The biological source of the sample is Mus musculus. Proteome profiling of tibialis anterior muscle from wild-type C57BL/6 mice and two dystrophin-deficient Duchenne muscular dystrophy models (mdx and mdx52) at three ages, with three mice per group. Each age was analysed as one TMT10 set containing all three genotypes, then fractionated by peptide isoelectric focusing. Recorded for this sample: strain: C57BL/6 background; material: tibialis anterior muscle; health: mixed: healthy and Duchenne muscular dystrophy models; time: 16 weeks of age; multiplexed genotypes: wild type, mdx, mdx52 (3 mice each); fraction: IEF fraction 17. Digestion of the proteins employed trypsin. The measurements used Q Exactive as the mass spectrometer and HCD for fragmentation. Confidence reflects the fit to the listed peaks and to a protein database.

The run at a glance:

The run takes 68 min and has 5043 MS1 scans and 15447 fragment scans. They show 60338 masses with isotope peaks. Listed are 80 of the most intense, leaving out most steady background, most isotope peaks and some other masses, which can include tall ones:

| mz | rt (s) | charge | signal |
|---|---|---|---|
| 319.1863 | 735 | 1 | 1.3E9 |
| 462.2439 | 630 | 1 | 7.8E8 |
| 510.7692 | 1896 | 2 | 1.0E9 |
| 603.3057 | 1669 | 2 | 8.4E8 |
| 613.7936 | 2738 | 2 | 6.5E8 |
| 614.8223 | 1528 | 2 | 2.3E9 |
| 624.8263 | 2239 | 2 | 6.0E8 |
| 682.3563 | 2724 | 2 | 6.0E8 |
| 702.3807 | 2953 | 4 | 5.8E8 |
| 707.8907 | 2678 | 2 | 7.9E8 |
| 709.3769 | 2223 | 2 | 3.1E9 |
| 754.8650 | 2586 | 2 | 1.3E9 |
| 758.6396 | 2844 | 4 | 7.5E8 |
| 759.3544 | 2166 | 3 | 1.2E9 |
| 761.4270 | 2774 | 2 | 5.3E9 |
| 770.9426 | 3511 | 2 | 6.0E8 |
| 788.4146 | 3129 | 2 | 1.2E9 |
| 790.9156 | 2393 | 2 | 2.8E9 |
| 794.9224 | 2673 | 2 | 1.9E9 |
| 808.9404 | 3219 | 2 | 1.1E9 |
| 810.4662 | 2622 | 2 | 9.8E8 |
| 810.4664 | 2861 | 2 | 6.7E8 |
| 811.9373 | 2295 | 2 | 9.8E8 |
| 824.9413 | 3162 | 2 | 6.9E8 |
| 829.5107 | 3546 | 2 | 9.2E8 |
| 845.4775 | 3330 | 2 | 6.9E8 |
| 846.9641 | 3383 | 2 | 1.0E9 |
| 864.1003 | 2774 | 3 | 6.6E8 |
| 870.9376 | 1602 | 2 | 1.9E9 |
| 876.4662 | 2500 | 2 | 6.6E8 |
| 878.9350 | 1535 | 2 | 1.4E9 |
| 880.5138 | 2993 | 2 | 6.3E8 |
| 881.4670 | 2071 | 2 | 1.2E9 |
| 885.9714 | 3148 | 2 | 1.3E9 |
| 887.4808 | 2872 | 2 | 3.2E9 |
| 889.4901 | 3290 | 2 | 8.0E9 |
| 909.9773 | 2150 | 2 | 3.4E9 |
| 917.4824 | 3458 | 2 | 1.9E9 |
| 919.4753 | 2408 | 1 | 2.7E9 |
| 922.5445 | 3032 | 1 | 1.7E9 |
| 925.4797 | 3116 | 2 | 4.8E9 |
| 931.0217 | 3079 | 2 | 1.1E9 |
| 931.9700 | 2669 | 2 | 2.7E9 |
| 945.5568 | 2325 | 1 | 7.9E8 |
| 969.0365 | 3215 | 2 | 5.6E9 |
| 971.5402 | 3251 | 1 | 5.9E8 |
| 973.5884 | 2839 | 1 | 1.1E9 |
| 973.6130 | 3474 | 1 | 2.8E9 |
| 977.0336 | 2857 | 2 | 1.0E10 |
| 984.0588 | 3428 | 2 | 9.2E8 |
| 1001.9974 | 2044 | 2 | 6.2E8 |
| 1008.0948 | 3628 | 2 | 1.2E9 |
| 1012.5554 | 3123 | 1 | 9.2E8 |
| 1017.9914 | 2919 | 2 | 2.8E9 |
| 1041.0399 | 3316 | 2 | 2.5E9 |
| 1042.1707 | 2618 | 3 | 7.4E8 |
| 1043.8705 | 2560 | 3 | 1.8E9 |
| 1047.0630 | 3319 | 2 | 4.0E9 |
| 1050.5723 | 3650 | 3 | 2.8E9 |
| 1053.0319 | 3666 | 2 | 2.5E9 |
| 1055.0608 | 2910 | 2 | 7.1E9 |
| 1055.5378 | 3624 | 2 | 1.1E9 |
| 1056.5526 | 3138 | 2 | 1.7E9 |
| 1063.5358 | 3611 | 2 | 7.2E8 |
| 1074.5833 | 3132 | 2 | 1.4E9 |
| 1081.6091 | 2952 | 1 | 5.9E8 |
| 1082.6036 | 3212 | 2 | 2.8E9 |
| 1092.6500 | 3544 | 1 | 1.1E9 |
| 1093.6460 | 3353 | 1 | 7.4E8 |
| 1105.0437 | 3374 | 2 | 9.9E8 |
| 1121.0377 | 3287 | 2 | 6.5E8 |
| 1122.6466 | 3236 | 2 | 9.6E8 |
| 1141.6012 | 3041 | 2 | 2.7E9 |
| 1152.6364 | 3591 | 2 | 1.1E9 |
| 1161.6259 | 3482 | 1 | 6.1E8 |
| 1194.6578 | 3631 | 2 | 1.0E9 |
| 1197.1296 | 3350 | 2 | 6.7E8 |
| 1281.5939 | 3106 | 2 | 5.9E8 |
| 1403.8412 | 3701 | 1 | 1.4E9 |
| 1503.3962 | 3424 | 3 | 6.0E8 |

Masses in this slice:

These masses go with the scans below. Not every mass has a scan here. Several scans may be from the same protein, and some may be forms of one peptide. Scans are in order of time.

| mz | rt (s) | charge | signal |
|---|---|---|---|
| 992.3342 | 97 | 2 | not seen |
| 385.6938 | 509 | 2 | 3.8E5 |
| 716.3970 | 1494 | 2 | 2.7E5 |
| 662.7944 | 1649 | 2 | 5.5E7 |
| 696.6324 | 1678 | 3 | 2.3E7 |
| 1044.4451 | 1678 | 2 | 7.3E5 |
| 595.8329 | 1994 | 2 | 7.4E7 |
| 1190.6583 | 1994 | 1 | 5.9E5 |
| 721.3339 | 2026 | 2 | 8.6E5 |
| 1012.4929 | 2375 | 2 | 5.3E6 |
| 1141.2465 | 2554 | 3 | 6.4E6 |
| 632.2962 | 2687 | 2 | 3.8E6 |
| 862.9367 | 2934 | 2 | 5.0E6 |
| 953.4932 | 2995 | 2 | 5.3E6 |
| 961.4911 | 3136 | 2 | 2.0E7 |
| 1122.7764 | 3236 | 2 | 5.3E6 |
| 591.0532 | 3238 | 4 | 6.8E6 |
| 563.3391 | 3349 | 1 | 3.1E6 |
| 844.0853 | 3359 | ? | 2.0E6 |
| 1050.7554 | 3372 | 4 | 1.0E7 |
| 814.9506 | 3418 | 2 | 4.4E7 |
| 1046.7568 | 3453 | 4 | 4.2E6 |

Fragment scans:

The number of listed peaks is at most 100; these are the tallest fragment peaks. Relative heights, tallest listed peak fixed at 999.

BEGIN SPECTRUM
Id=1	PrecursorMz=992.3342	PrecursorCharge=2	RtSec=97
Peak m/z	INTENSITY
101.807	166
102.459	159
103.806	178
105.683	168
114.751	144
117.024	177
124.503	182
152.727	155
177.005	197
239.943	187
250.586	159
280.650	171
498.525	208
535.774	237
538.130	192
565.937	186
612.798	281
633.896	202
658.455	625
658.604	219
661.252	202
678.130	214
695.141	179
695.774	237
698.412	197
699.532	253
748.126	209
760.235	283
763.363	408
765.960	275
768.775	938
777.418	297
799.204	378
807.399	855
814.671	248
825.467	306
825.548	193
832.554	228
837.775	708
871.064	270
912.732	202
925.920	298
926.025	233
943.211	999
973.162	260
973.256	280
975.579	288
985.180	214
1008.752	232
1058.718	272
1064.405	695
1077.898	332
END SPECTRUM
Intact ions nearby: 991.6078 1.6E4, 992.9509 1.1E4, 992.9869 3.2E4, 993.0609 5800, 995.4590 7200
What it could be: unknown

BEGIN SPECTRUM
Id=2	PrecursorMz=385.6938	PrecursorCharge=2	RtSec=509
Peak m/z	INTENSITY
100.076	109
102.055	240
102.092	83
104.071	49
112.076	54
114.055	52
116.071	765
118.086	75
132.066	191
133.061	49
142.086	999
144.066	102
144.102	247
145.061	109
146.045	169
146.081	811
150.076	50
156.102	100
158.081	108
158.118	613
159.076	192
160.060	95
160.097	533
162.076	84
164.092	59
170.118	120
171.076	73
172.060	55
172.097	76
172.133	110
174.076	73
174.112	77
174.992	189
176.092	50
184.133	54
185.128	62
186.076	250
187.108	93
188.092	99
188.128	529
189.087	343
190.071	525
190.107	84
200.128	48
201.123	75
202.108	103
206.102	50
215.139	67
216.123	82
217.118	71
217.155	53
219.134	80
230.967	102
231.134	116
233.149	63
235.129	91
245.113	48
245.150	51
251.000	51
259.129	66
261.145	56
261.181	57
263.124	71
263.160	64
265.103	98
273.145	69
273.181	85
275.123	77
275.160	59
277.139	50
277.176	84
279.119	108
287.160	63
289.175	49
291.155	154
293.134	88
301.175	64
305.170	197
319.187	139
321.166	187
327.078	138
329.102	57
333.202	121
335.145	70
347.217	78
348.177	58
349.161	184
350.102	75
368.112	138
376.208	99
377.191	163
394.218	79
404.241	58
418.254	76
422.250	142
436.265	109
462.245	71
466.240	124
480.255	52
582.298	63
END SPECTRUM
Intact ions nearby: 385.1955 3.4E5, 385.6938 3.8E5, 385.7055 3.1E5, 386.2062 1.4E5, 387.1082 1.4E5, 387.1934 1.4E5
What it could be: unidentified

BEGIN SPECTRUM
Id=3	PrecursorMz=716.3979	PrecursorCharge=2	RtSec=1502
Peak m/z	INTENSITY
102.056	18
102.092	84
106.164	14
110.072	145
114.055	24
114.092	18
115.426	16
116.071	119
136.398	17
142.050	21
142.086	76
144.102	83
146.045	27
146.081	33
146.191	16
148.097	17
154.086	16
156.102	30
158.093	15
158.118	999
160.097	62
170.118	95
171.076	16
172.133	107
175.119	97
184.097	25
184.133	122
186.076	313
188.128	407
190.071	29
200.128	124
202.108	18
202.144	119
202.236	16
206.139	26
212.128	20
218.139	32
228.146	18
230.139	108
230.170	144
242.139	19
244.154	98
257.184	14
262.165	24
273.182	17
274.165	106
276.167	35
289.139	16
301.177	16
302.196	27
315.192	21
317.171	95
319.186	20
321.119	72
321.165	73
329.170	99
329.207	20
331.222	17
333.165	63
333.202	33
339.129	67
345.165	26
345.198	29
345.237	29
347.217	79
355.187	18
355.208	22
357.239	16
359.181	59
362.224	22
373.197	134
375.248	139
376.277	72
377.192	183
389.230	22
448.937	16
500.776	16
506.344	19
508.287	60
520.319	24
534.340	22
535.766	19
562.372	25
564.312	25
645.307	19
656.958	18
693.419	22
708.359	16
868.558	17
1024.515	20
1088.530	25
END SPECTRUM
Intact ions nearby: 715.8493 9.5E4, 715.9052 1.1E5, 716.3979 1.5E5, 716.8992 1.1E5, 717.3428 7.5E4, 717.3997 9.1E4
What it could be: no peptide assigned

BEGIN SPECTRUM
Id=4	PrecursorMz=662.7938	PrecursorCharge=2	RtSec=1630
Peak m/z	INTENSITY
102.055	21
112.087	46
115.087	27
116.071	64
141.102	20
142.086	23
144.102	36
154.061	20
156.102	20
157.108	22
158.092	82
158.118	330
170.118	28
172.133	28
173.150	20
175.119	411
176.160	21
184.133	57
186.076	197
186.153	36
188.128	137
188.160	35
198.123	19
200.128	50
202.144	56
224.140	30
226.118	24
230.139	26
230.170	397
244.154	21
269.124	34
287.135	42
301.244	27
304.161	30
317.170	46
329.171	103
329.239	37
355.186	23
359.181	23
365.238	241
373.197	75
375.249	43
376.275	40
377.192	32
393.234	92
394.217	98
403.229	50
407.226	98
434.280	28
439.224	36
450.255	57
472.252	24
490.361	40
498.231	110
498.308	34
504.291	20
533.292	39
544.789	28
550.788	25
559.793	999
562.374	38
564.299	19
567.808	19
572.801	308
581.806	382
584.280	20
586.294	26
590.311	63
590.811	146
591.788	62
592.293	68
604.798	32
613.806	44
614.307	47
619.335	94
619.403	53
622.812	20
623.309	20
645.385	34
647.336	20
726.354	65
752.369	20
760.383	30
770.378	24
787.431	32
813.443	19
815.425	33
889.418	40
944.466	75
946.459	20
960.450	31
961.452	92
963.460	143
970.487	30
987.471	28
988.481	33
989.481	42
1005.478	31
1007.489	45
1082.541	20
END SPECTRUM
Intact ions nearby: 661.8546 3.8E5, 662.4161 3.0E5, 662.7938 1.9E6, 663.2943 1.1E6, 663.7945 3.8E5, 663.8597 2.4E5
What it could be: unknown

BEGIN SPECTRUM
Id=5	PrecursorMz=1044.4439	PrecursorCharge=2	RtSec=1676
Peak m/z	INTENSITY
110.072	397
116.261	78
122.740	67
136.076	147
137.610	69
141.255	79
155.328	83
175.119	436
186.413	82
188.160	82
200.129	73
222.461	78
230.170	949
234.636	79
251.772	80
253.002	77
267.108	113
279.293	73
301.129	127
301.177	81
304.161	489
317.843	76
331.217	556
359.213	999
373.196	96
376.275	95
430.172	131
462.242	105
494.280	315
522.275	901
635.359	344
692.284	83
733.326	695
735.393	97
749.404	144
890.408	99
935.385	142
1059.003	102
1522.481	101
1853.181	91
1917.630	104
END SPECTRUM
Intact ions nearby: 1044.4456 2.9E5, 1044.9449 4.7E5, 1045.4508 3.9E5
What it could be:
  (tmt)-EYINEC(cam)DSDYHEER | 0.99
Interpreted peaks: b1 = 359.213, intact tag = 230.170, b2 = 522.275, y5 = 733.326, a1 = 331.217, y2 = 304.161, y1 = 175.119, Imm-H = 110.072, b3 = 635.359, a2 = 494.280, Imm-Y = 136.076, b4 = 749.404, y7 = 935.385, int(YHE) = 430.172, int(YH) = 301.129, int(HE) = 267.108

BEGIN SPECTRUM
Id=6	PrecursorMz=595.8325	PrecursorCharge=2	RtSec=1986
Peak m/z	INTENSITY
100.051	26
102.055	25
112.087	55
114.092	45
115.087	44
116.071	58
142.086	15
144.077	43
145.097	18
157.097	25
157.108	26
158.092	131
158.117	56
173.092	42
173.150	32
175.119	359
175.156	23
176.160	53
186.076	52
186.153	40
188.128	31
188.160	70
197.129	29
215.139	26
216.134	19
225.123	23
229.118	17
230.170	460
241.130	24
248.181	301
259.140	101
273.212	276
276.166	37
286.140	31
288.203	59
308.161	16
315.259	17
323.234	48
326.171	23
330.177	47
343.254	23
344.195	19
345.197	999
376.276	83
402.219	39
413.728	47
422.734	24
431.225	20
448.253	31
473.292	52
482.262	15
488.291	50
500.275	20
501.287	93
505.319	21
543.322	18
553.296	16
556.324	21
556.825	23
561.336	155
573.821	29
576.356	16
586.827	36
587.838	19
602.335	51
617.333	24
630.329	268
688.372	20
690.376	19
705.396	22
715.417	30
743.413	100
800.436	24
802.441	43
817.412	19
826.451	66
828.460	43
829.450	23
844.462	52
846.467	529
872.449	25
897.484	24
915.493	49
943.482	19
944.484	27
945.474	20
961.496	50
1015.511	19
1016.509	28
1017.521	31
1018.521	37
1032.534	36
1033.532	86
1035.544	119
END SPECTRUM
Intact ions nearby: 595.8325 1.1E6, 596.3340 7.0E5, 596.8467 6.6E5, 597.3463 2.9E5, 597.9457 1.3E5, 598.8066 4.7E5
What it could be:
  (tmt)-N(deam)GVELTATR | 0.99
Interpreted peaks: b1 = 345.197, y8 = 846.467, intact tag = 230.170, y1 = 175.119, b4 = 630.329, y5 = 561.336, y1-17 = 158.092, y2-17 = 259.140, b5 = 743.413, b3 = 501.287, b6-18 = 826.451, Imm-R-17 = 112.087, b6 = 844.462, a3 = 473.292, a4 = 602.335, b7 = 915.493, y3-17 = 330.177, y8-18 = 828.460, int(TA) = 173.092, b2 = 402.219, y2 = 276.166, parent-18^2 = 586.827, int(GVE) = 286.140, y4 = 448.253, a5 = 715.417, int(LT-18) = 197.129, int(LT) = 215.139, y1-18 = 157.108, int(GV) = 157.097, Imm-E = 102.055, b7-18 = 897.484, y4-17 = 431.225, y6 = 690.376, y5-18 = 543.322, int(TA-28) = 145.097, int(VE) = 229.118

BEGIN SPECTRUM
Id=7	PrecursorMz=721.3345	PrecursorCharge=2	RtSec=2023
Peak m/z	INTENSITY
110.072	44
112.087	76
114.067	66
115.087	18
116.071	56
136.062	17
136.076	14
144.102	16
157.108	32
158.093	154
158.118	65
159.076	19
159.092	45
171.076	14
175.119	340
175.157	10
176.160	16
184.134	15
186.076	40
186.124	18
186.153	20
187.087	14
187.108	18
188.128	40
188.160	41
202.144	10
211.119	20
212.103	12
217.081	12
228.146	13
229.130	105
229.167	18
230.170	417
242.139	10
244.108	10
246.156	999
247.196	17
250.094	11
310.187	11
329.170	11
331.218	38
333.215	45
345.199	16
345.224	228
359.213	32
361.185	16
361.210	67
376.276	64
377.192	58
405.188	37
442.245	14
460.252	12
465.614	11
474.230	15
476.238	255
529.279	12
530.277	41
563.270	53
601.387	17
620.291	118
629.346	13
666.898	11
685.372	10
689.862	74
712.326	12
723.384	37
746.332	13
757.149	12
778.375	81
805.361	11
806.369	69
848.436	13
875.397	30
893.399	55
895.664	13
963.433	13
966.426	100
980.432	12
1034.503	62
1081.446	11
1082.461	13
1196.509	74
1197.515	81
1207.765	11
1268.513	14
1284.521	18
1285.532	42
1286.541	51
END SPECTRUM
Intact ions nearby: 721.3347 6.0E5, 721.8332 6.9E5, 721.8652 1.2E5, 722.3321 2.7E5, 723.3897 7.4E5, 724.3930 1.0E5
What it could be:
  (tmt)-MDSGWSSTDAR | 0.99
Interpreted peaks: y2 = 246.156, intact tag = 230.170, y1 = 175.119, b2 = 476.238, y1-17 = 158.093, b4 = 620.291, y2-17 = 229.130, y9 = 966.426, a5 = 778.375, b9+i = 1197.515, Imm-R-17 = 112.087, b9 = 1196.509, b5 = 806.369, b1 = 361.210, b6 = 893.399, b3 = 563.270, a1 = 333.215, Imm-W = 159.092, y1-18 = 157.108, b6-18 = 875.397, y3 = 361.185, y2-18 = 228.146, int(TD) = 217.081, b7 = 980.432, parent-18^2 = 712.326, y10 = 1081.446, int(GW) = 244.108

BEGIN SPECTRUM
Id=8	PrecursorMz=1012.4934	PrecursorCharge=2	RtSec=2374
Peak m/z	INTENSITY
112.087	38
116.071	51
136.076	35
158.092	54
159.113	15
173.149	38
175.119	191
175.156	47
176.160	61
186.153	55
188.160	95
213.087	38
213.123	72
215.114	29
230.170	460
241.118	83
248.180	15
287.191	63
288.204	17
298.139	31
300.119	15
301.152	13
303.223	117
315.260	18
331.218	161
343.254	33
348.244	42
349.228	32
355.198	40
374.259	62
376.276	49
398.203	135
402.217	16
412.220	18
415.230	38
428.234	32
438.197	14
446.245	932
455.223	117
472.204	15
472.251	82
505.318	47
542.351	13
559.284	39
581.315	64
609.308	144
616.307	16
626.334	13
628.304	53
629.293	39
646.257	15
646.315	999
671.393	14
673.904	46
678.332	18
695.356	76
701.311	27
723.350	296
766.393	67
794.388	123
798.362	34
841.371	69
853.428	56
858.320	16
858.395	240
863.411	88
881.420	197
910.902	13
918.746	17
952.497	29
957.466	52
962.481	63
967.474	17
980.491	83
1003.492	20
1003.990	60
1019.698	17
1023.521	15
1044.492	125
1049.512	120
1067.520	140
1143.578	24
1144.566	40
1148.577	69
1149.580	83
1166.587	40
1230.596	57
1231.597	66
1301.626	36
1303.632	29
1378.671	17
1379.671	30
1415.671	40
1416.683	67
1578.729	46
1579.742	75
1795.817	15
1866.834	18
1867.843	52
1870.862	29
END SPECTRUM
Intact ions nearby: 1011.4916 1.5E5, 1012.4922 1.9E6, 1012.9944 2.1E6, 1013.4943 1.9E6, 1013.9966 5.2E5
What it could be:
  (tmt)-TDYNASVSVPDSSGPE(me)R | 0.90
Interpreted peaks: y6 = 646.315, b2 = 446.245, intact tag = 230.170, b4 = 723.350, y8 = 858.395, b6 = 881.420, y1 = 175.119, b1 = 331.218, b3 = 609.308, b8 = 1067.520, y3-17 = 398.203, y10 = 1044.492, b5 = 794.388, b8-18 = 1049.512, y4-17 = 455.223, a1 = 303.223, b6-18 = 863.411, int(PE(me)) = 241.118, b9-18+i = 1149.580, b7 = 980.491, y4 = 472.251, a4 = 695.356, y15+i = 1579.742, int(PE(me)-28) = 213.123, y8-17 = 841.371, b9-18 = 1148.577, y14+i = 1416.683, a5 = 766.393, y12+i = 1231.597, a3 = 581.315, b7-18 = 962.481, y12 = 1230.596, a6 = 853.428, y1-17 = 158.092, y6-18 = 628.304, y9 = 957.466, y15 = 1578.729, b9 = 1166.587, y14 = 1415.671, y6-17 = 629.293, y5 = 559.284, Imm-R-17 = 112.087, int(PD) = 213.087, y3 = 415.230, y13 = 1301.626, Imm-Y = 136.076, b2-18 = 428.234, int(GPE(me)) = 298.139, a7 = 952.497, parent-18^2 = 1003.492, b11 = 1378.671, int(PDS) = 300.119, y2-17 = 301.152

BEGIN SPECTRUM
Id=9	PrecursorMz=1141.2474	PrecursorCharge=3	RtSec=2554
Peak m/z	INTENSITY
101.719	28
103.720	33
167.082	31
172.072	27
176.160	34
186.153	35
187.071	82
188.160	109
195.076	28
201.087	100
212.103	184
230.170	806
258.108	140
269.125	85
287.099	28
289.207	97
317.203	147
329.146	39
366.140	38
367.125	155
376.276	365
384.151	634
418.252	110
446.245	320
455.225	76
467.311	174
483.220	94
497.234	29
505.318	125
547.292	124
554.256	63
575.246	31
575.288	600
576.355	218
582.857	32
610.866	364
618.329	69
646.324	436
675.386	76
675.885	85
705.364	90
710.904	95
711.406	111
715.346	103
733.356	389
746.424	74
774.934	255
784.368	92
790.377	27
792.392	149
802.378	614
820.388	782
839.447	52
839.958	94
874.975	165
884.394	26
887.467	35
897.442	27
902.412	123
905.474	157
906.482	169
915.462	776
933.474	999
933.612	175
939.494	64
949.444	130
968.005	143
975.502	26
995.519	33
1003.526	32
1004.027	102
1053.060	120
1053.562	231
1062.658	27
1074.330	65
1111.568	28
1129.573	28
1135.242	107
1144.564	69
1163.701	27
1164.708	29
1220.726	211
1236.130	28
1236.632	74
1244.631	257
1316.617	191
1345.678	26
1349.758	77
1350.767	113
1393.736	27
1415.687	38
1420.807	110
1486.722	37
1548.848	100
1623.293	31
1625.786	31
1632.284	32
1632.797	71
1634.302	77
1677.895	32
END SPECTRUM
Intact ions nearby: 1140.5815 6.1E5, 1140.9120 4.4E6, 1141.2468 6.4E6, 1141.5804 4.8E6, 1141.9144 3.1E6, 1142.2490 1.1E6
What it could be:
  (tmt)-SEEASSLPNGDVAGEAEGAAEGTEK(tmt)AEK(tmt) picked at isotope +1 | 0.99
Interpreted peaks: b7 = 933.474, intact tag = 230.170, b6 = 820.388, b7-18 = 915.462, int(PNGD) = 384.151, b6-18 = 802.378, b3 = 575.288, b4 = 646.324, b5 = 733.356, y1 = 376.276, y7^2 = 610.866, b2 = 446.245, y21^2 = 1244.631, y11^2 = 774.934, y17^2+i = 1053.562, y3 = 576.355, y7 = 1220.726, b11 = 1316.617, int(PN) = 212.103, y4 = 933.612, y4^2 = 467.311, a7+i = 906.482, y13^2 = 874.975, a7 = 905.474, a6 = 792.392, b1 = 317.203, y15^2 = 968.005, int(AGE) = 258.108, y2 = 505.318, a3 = 547.292, y17^2 = 1053.060, y8+i = 1350.767, y9^2+i = 711.406, y9 = 1420.807, a2 = 418.252, parent-17^3 = 1135.242, b5-18 = 715.346, y16^2+i = 1004.027, y11 = 1548.848, int(EA) = 201.087, a1 = 289.207, y9^2 = 710.904, int(PNGDV) = 483.220, a5 = 705.364, int(PNG) = 269.125, y8^2+i = 675.885, int(GE) = 187.071, y8 = 1349.758, y8^2 = 675.386, y10^2 = 746.424, y21-17^2+i = 1236.632, b9 = 1144.564, a4 = 618.329, y14^2 = 939.494, int(PNGDVA) = 554.256, int(AGEA) = 329.146, b12 = 1415.687, b13 = 1486.722, y16^2 = 1003.526, y12 = 1677.895, y6+i = 1164.708, y21-17^2 = 1236.130, int(NGD) = 287.099, y5 = 1062.658, y6 = 1163.701, int(NG) = 172.072

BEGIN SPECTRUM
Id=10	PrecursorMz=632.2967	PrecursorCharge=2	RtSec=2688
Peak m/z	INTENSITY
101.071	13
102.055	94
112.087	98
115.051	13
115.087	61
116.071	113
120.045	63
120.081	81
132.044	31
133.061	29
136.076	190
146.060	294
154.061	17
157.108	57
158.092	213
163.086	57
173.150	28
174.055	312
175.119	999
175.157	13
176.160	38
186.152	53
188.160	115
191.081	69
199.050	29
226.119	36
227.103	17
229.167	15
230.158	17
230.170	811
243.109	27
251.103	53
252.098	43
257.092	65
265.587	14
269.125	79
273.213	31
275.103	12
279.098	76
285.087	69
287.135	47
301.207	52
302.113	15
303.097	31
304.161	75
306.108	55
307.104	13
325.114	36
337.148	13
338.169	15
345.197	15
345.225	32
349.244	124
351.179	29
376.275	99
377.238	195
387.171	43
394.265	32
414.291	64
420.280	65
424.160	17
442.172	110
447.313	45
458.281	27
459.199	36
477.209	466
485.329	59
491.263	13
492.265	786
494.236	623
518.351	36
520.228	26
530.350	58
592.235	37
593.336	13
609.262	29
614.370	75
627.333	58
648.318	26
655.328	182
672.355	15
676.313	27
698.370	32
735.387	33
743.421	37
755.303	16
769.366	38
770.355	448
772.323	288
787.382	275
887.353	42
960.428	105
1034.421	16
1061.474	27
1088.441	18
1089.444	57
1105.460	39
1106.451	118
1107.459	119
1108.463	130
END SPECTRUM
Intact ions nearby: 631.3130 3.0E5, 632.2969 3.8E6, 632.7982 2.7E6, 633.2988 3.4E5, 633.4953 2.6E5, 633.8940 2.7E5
What it could be:
  (tmt)-FDYDW(kyn)ER | 0.90
Interpreted peaks: y1 = 175.119, intact tag = 230.170, b2 = 492.265, y3 = 494.236, y3-17 = 477.209, b4 = 770.355, y5 = 772.323, y1-17 = 158.092, b1 = 377.238, Imm-Y = 136.076, b3 = 655.328, a1 = 349.244, b5 = 960.428, Imm-R-17 = 112.087, Imm-E = 102.055, Imm-F = 120.081, int(DY) = 279.098, y2 = 304.161, a3 = 627.333, y1-18 = 157.108, int(DW(kyn)) = 306.108, int(DY-28) = 251.103, y2-17 = 287.135, y6 = 887.353, y4-17 = 592.235, y4 = 609.262, y5-17 = 755.303

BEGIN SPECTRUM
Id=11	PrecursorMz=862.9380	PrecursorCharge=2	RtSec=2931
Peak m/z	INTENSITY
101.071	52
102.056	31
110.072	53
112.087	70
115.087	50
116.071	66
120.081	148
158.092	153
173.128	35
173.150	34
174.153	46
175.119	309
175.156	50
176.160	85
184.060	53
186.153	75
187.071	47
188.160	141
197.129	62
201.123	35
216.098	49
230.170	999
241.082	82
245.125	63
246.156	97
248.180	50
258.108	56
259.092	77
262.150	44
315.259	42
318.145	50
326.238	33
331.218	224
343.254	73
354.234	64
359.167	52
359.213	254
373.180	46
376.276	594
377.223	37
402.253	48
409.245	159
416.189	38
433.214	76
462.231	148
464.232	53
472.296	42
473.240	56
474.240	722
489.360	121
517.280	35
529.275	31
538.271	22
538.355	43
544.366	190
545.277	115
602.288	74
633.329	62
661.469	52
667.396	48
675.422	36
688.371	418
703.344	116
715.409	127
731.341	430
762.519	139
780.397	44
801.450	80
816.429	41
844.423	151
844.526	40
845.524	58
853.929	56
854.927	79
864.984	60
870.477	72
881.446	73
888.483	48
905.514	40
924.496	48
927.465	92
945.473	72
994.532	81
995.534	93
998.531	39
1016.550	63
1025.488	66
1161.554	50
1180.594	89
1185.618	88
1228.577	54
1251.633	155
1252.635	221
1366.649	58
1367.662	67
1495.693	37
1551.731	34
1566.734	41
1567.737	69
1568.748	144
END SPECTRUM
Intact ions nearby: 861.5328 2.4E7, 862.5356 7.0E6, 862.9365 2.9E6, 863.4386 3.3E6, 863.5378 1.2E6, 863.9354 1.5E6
What it could be:
  (tmt)-EDAGEITFSLGNSR | 0.99
Interpreted peaks: intact tag = 230.170, b2 = 474.240, b5 = 731.341, y1 = 175.119, b1 = 359.213, a1 = 331.218, y12+i = 1252.635, y12 = 1251.633, y1-17 = 158.092, b6 = 844.423, Imm-F = 120.081, a5 = 703.344, b3 = 545.277, y9+i = 995.534, b7-18 = 927.465, y11 = 1180.594, y9 = 994.532, y4 = 433.214, y8 = 881.446, b7 = 945.473, Imm-R-17 = 112.087, y13+i = 1367.662, y2-17 = 245.125, y6 = 633.329, y13 = 1366.649, parent-18^2 = 853.929, int(AGE) = 258.108, y3-17 = 359.167, b9-18 = 1161.554, y7 = 780.397, y2 = 262.150, a6 = 816.429, y4-17 = 416.189, a3 = 517.280, Imm-E = 102.056, y5-17 = 529.275

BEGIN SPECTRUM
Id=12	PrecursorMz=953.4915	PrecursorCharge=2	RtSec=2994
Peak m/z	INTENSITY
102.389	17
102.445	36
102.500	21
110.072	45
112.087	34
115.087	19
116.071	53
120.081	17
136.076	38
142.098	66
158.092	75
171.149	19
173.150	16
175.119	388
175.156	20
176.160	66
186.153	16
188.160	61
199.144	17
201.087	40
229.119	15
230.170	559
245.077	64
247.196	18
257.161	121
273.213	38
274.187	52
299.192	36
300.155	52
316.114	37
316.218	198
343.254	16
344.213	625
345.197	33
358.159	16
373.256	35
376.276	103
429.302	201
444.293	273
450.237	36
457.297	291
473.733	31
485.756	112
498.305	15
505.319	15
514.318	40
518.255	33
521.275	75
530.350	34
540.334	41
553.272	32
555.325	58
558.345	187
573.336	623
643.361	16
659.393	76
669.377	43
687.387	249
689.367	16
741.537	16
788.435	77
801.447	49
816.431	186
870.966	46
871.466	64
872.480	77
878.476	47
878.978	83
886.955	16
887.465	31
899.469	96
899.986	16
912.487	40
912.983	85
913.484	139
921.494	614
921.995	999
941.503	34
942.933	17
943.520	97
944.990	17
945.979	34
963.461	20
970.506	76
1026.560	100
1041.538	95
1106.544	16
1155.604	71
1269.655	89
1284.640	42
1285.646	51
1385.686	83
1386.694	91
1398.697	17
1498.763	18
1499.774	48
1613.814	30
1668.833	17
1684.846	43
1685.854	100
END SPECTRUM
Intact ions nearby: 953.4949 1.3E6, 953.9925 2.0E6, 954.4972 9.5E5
What it could be:
  (tmt)-NLTEEM(ox)AALDEAVVR | 0.99
Interpreted peaks: parent-64^2+i = 921.995, b1 = 344.213, y5 = 573.336, parent-64^2 = 921.494, intact tag = 230.170, y1 = 175.119, b2 = 457.297, y4 = 444.293, b4 = 687.387, a2 = 429.302, a1 = 316.218, b3 = 558.345, b5 = 816.431, y2-17 = 257.161, y10-64 = 1026.560, y9 = 943.520, b6-64 = 899.469, b8-64 = 1041.538, y13-64+i = 1386.694, b10-64 = 1269.655, y13-64 = 1385.686, a5 = 788.435, y8 = 872.480, a4 = 659.393, b7-64 = 970.506, y1-17 = 158.092, y11-64 = 1155.604, int(DE) = 245.077, y5-18 = 555.325, y2 = 274.187, int(ALD) = 300.155, y12-64+i = 1285.646, y7 = 801.447, b4-18 = 669.377, y12-64 = 1284.640, b3-18 = 540.334, int(EA) = 201.087, int(DEA) = 316.114, y3 = 373.256, a3 = 530.350, Imm-R-17 = 112.087, b6 = 963.461, int(VV-28) = 171.149, b11-64 = 1398.697, int(VV) = 199.144, int(LDE) = 358.159, int(LD) = 229.119

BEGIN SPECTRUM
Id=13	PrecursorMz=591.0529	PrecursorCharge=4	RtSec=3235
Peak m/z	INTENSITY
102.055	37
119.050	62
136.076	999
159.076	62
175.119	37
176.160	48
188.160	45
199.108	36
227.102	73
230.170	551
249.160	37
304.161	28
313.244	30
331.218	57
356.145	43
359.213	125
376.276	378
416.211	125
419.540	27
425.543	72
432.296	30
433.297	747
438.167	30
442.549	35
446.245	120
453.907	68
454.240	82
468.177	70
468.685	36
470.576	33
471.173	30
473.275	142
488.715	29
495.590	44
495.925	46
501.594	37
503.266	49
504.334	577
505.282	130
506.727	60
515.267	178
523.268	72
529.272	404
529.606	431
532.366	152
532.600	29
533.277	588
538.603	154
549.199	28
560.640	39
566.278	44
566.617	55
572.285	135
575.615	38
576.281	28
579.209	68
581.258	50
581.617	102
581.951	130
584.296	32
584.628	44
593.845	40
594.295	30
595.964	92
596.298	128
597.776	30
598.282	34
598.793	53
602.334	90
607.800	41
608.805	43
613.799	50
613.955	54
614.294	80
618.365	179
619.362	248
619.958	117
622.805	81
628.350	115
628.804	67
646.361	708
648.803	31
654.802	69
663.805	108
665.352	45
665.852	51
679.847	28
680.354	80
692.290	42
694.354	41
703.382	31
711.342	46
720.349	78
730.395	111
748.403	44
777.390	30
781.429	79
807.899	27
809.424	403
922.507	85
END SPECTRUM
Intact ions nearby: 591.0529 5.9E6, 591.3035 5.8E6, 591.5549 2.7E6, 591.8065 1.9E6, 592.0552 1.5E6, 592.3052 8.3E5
What it could be:
  (tmt)-ESSIYLIGGSIPEEDAGK(tmt) plus a calcium ion in place of two protons (+37.947 Da), site not determined | 0.90
Interpreted peaks: Imm-Y = 136.076, y2 = 433.297, b4 = 646.361, b3 = 533.277, y3 = 504.334, intact tag = 230.170, b5 = 809.424, y1 = 376.276, y4 = 619.362, a4 = 618.365, b3-18 = 515.267, a3 = 505.282, b1 = 359.213, b2 = 446.245, b4-18 = 628.350, y5-18 = 730.395, y11^2 = 663.805, y4-17 = 602.334, b6 = 922.507, a5 = 781.429, y12^2 = 720.349, y11-18^2 = 654.802, y7^2 = 506.727, a1 = 331.218, y12-18^2 = 711.342, y5 = 748.403, Imm-E = 102.055, y9-18^2+i = 598.282, y9-18^2 = 597.776

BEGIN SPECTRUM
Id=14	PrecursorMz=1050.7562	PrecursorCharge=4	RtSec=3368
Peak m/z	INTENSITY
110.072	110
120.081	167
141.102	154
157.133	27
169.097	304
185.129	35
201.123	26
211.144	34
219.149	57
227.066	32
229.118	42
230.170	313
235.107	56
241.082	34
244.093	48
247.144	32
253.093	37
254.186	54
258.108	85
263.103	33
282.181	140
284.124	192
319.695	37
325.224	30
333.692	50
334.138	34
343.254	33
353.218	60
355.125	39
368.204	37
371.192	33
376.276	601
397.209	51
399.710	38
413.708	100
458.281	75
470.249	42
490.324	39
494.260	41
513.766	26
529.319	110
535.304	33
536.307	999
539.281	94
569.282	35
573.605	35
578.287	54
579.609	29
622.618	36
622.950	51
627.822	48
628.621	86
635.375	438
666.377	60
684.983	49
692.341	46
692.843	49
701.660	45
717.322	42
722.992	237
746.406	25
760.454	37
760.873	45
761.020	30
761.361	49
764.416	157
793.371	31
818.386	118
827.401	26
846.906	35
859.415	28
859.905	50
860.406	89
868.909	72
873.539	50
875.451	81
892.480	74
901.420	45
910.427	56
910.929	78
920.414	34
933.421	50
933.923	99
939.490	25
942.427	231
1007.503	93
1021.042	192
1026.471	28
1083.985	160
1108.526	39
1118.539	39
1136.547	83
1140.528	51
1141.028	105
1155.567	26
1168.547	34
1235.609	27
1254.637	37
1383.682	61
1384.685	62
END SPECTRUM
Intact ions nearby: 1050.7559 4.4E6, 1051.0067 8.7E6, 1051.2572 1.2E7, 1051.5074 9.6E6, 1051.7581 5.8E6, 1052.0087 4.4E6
What it could be:
  (tmt)-K(succ)AHC(cam)LSEVEHDTM(ox)PADLPAIAADFVEDQEVC(cam)K(tmt) | 0.85
Interpreted peaks: y2 = 536.307, y1 = 376.276, y3 = 635.375, intact tag = 230.170, int(PA) = 169.097, b16^3 = 722.992, b13^2 = 942.427, int(PAD) = 284.124, Imm-F = 120.081, b16^2 = 1083.985, y4 = 764.416, int(PA-28) = 141.102, int(LPA) = 282.181, b11^2 = 818.386, b2 = 529.319, Imm-H = 110.072, b17^2+i = 1141.028, b4^2 = 413.708, b13-18^2+i = 933.923, int(PAIAAD) = 539.281, y6 = 1007.503, b12-18^2+i = 860.406, b13^3 = 628.621, int(QE) = 258.108, y7 = 1136.547, y5-17 = 875.451, b1 = 458.281, y5 = 892.480, b12^2 = 868.909, b9+i = 1384.685, b9 = 1383.682, b3 = 666.377, int(PAIA) = 353.218, int(FV-28) = 219.149, int(DF-28) = 235.107, b7^2 = 578.287, int(PADL) = 397.209, b17^2 = 1140.528, b13-18^2 = 933.421, b12-18^2 = 859.905, b3^2 = 333.692, b9^2+i = 692.843, b8^2 = 627.822, int(DQ) = 244.093, b9^2 = 692.341, b10^2 = 760.873, b5^2 = 470.249, int(EV) = 229.118, int(PADLP) = 494.260, y7-18 = 1118.539, b8 = 1254.637, int(HD) = 253.093, int(AI) = 185.129, b7-18^2 = 569.282, int(LP) = 211.144, int(ADF) = 334.138, int(IAAD) = 371.192, int(DF) = 263.103, int(FV) = 247.144, b12^3 = 579.609, b15^2 = 1026.471, int(AI-28) = 157.133, y8 = 1235.609, int(LS) = 201.123, b7 = 1155.567, b6^2 = 513.766, b5 = 939.490, y4-18 = 746.406

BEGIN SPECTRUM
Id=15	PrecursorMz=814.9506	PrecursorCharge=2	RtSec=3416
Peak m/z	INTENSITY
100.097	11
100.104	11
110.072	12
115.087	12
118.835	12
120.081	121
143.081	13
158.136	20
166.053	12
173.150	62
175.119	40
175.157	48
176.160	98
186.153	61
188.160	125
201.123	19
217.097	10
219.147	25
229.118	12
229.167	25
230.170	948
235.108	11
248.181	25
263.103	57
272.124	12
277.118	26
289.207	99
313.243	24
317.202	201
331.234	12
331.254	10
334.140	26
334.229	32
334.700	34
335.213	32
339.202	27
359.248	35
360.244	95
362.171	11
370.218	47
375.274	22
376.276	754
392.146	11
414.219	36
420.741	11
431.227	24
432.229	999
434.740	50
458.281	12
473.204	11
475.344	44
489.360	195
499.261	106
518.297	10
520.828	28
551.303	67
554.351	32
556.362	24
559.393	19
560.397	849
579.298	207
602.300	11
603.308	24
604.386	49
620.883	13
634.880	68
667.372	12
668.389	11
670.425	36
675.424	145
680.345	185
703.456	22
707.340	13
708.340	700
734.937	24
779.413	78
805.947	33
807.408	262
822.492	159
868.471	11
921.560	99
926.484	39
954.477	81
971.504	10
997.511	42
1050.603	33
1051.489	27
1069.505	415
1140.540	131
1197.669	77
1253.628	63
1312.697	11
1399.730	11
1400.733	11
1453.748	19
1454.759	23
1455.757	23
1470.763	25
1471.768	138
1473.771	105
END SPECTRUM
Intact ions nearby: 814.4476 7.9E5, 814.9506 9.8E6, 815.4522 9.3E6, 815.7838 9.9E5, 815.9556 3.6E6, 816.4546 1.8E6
What it could be:
  (tmt)-SDFEVFDALK(tmt) | 0.99
Interpreted peaks: b2 = 432.229, intact tag = 230.170, y3 = 560.397, y1 = 376.276, b4 = 708.340, b7 = 1069.505, b5 = 807.408, b3 = 579.298, b1 = 317.202, y2 = 489.360, a4 = 680.345, y5 = 822.492, y4 = 675.424, b8 = 1140.540, Imm-F = 120.081, a1 = 289.207, y6 = 921.560, b6 = 954.477, a5 = 779.413, y8 = 1197.669, a3 = 551.303, b9 = 1253.628, int(DF) = 263.103, a6 = 926.484, b2-18 = 414.219, y1-17 = 359.248, parent-18^2 = 805.947, y7 = 1050.603, b7-18 = 1051.489, int(FDA) = 334.140, int(FE) = 277.118, int(EV-28) = 201.123, int(EV) = 229.118, int(DFE) = 392.146, y9 = 1312.697, int(DF-28) = 235.108, int(VFD) = 362.171

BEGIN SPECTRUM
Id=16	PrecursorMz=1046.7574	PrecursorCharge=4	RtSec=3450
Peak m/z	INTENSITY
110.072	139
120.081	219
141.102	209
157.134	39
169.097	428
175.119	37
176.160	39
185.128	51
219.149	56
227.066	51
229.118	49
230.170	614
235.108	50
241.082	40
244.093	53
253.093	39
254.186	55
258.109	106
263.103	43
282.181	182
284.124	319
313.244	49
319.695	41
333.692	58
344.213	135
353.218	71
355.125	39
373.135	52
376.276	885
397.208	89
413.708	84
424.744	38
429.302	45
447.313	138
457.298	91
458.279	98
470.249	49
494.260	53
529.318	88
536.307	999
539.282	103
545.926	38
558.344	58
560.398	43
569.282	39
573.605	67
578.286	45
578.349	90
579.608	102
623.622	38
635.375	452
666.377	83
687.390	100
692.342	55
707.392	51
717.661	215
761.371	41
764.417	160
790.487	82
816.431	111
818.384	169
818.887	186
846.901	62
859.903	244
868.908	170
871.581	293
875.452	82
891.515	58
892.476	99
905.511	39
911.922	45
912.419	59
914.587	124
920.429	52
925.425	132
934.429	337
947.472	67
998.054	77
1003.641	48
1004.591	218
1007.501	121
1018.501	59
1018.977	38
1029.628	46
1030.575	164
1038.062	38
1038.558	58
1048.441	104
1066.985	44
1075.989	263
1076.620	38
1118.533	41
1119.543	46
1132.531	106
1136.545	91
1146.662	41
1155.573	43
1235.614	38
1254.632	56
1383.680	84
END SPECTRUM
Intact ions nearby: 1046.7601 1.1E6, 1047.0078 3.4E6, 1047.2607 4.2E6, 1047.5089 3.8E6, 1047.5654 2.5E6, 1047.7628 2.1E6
Against scan 14, this peptide measures about 16.00 Da lighter. Recurring here: that scan's y1, y2, y3, y4, y5, y6, y7 and y8. Shifted by that mass, divided by the ion's charge: scan 14's b13^2 to 934.429, b16^2 to 1075.989, b16^3 to 717.661, b17^2 to 1132.531.
What it could be:
  (tmt)-K(succ)AHC(cam)LSEVEHDTMPADLPAIAADFVEDQEVC(cam)K(tmt) | 0.90
Interpreted peaks: y2 = 536.307, y1 = 376.276, intact tag = 230.170, y3 = 635.375, int(PA) = 169.097, b13^2 = 934.429, int(PAD) = 284.124, b16^2 = 1075.989, b12-18^2 = 859.903, Imm-F = 120.081, b16^3 = 717.661, int(PA-28) = 141.102, b11^2+i = 818.887, int(LPA) = 282.181, b12^2 = 868.908, b11^2 = 818.384, y4 = 764.417, Imm-H = 110.072, b13-18^2 = 925.425, y6 = 1007.501, b17^2 = 1132.531, int(QE) = 258.109, int(PAIAAD) = 539.282, b12^3 = 579.608, y5 = 892.476, b1 = 458.279, y7 = 1136.545, int(PADL) = 397.208, b2 = 529.318, b9 = 1383.680, b4^2 = 413.708, b3 = 666.377, y5-17 = 875.452, int(PAIA) = 353.218, b3^2 = 333.692, b8 = 1254.632, b9^2 = 692.342, int(DQ) = 244.093, int(PADLP) = 494.260, int(EDQ) = 373.135, int(AI) = 185.128, int(DF-28) = 235.108, b5^2 = 470.249, int(EV) = 229.118, y7-18+i = 1119.543, b7^2 = 578.286, b16-18^2 = 1066.985, int(DF) = 263.103, b7 = 1155.573, y7-18 = 1118.533, b7-18^2 = 569.282, int(AI-28) = 157.134, int(EDQ-18) = 355.125, int(HD) = 253.093, b11^3 = 545.926, y8 = 1235.614

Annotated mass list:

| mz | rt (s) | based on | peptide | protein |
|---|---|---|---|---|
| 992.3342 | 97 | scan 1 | unknown | - |
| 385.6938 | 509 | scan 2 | unknown | - |
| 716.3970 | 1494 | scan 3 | unknown | - |
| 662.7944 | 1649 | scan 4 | unknown | - |
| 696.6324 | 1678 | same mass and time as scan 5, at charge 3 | (tmt)-EYINEC(cam)DSDYHEER | Usp9x |
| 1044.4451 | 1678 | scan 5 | (tmt)-EYINEC(cam)DSDYHEER | Usp9x |
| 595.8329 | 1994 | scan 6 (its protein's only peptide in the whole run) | (tmt)-N(deam)GVELTATR | Nptn (rests on one peptide) |
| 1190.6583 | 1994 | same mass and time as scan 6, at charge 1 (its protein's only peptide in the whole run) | (tmt)-N(deam)GVELTATR | Nptn (rests on one peptide) |
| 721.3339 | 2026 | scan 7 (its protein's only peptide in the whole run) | (tmt)-MDSGWSSTDAR | Ksr1 (rests on one peptide) |
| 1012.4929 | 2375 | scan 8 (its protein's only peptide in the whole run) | (tmt)-TDYNASVSVPDSSGPE(me)R | Hnrnpk (rests on one peptide) |
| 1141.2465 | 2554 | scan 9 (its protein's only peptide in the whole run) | (tmt)-SEEASSLPNGDVAGEAEGAAEGTEK(tmt)AEK(tmt) picked at isotope +1 | Sh3bgr (rests on one peptide) |
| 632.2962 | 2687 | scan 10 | (tmt)-FDYDW(kyn)ER | Usp9x (or a close relative) |
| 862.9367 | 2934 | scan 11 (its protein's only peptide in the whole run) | (tmt)-EDAGEITFSLGNSR | Obsl1 (rests on one peptide) |
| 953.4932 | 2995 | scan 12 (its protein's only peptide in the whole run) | (tmt)-NLTEEM(ox)AALDEAVVR | Myh7b (rests on one peptide) |
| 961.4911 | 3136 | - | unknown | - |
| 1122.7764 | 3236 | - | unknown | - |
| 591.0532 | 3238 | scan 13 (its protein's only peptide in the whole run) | (tmt)-ESSIYLIGGSIPEEDAGK(tmt) plus a calcium ion in place of two protons (+37.947 Da), site not determined | Nit2 (rests on one peptide) |
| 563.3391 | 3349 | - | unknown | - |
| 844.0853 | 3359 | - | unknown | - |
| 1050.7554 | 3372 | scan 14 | (tmt)-K(succ)AHC(cam)LSEVEHDTM(ox)PADLPAIAADFVEDQEVC(cam)K(tmt) | Alb |
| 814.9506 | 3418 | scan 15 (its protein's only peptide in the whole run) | (tmt)-SDFEVFDALK(tmt) | Prkab2 (rests on one peptide) |
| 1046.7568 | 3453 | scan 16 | (tmt)-K(succ)AHC(cam)LSEVEHDTMPADLPAIAADFVEDQEVC(cam)K(tmt) | Alb |

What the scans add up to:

- Scans 5 and 10: 2 peptides of Ubiquitin carboxyl-terminal hydrolase 9X (Usp9x, P70398). These scans cover residues 859-872 and 1800-1806 of its 2559 residues. 1 of the peptides could also come from a close relative.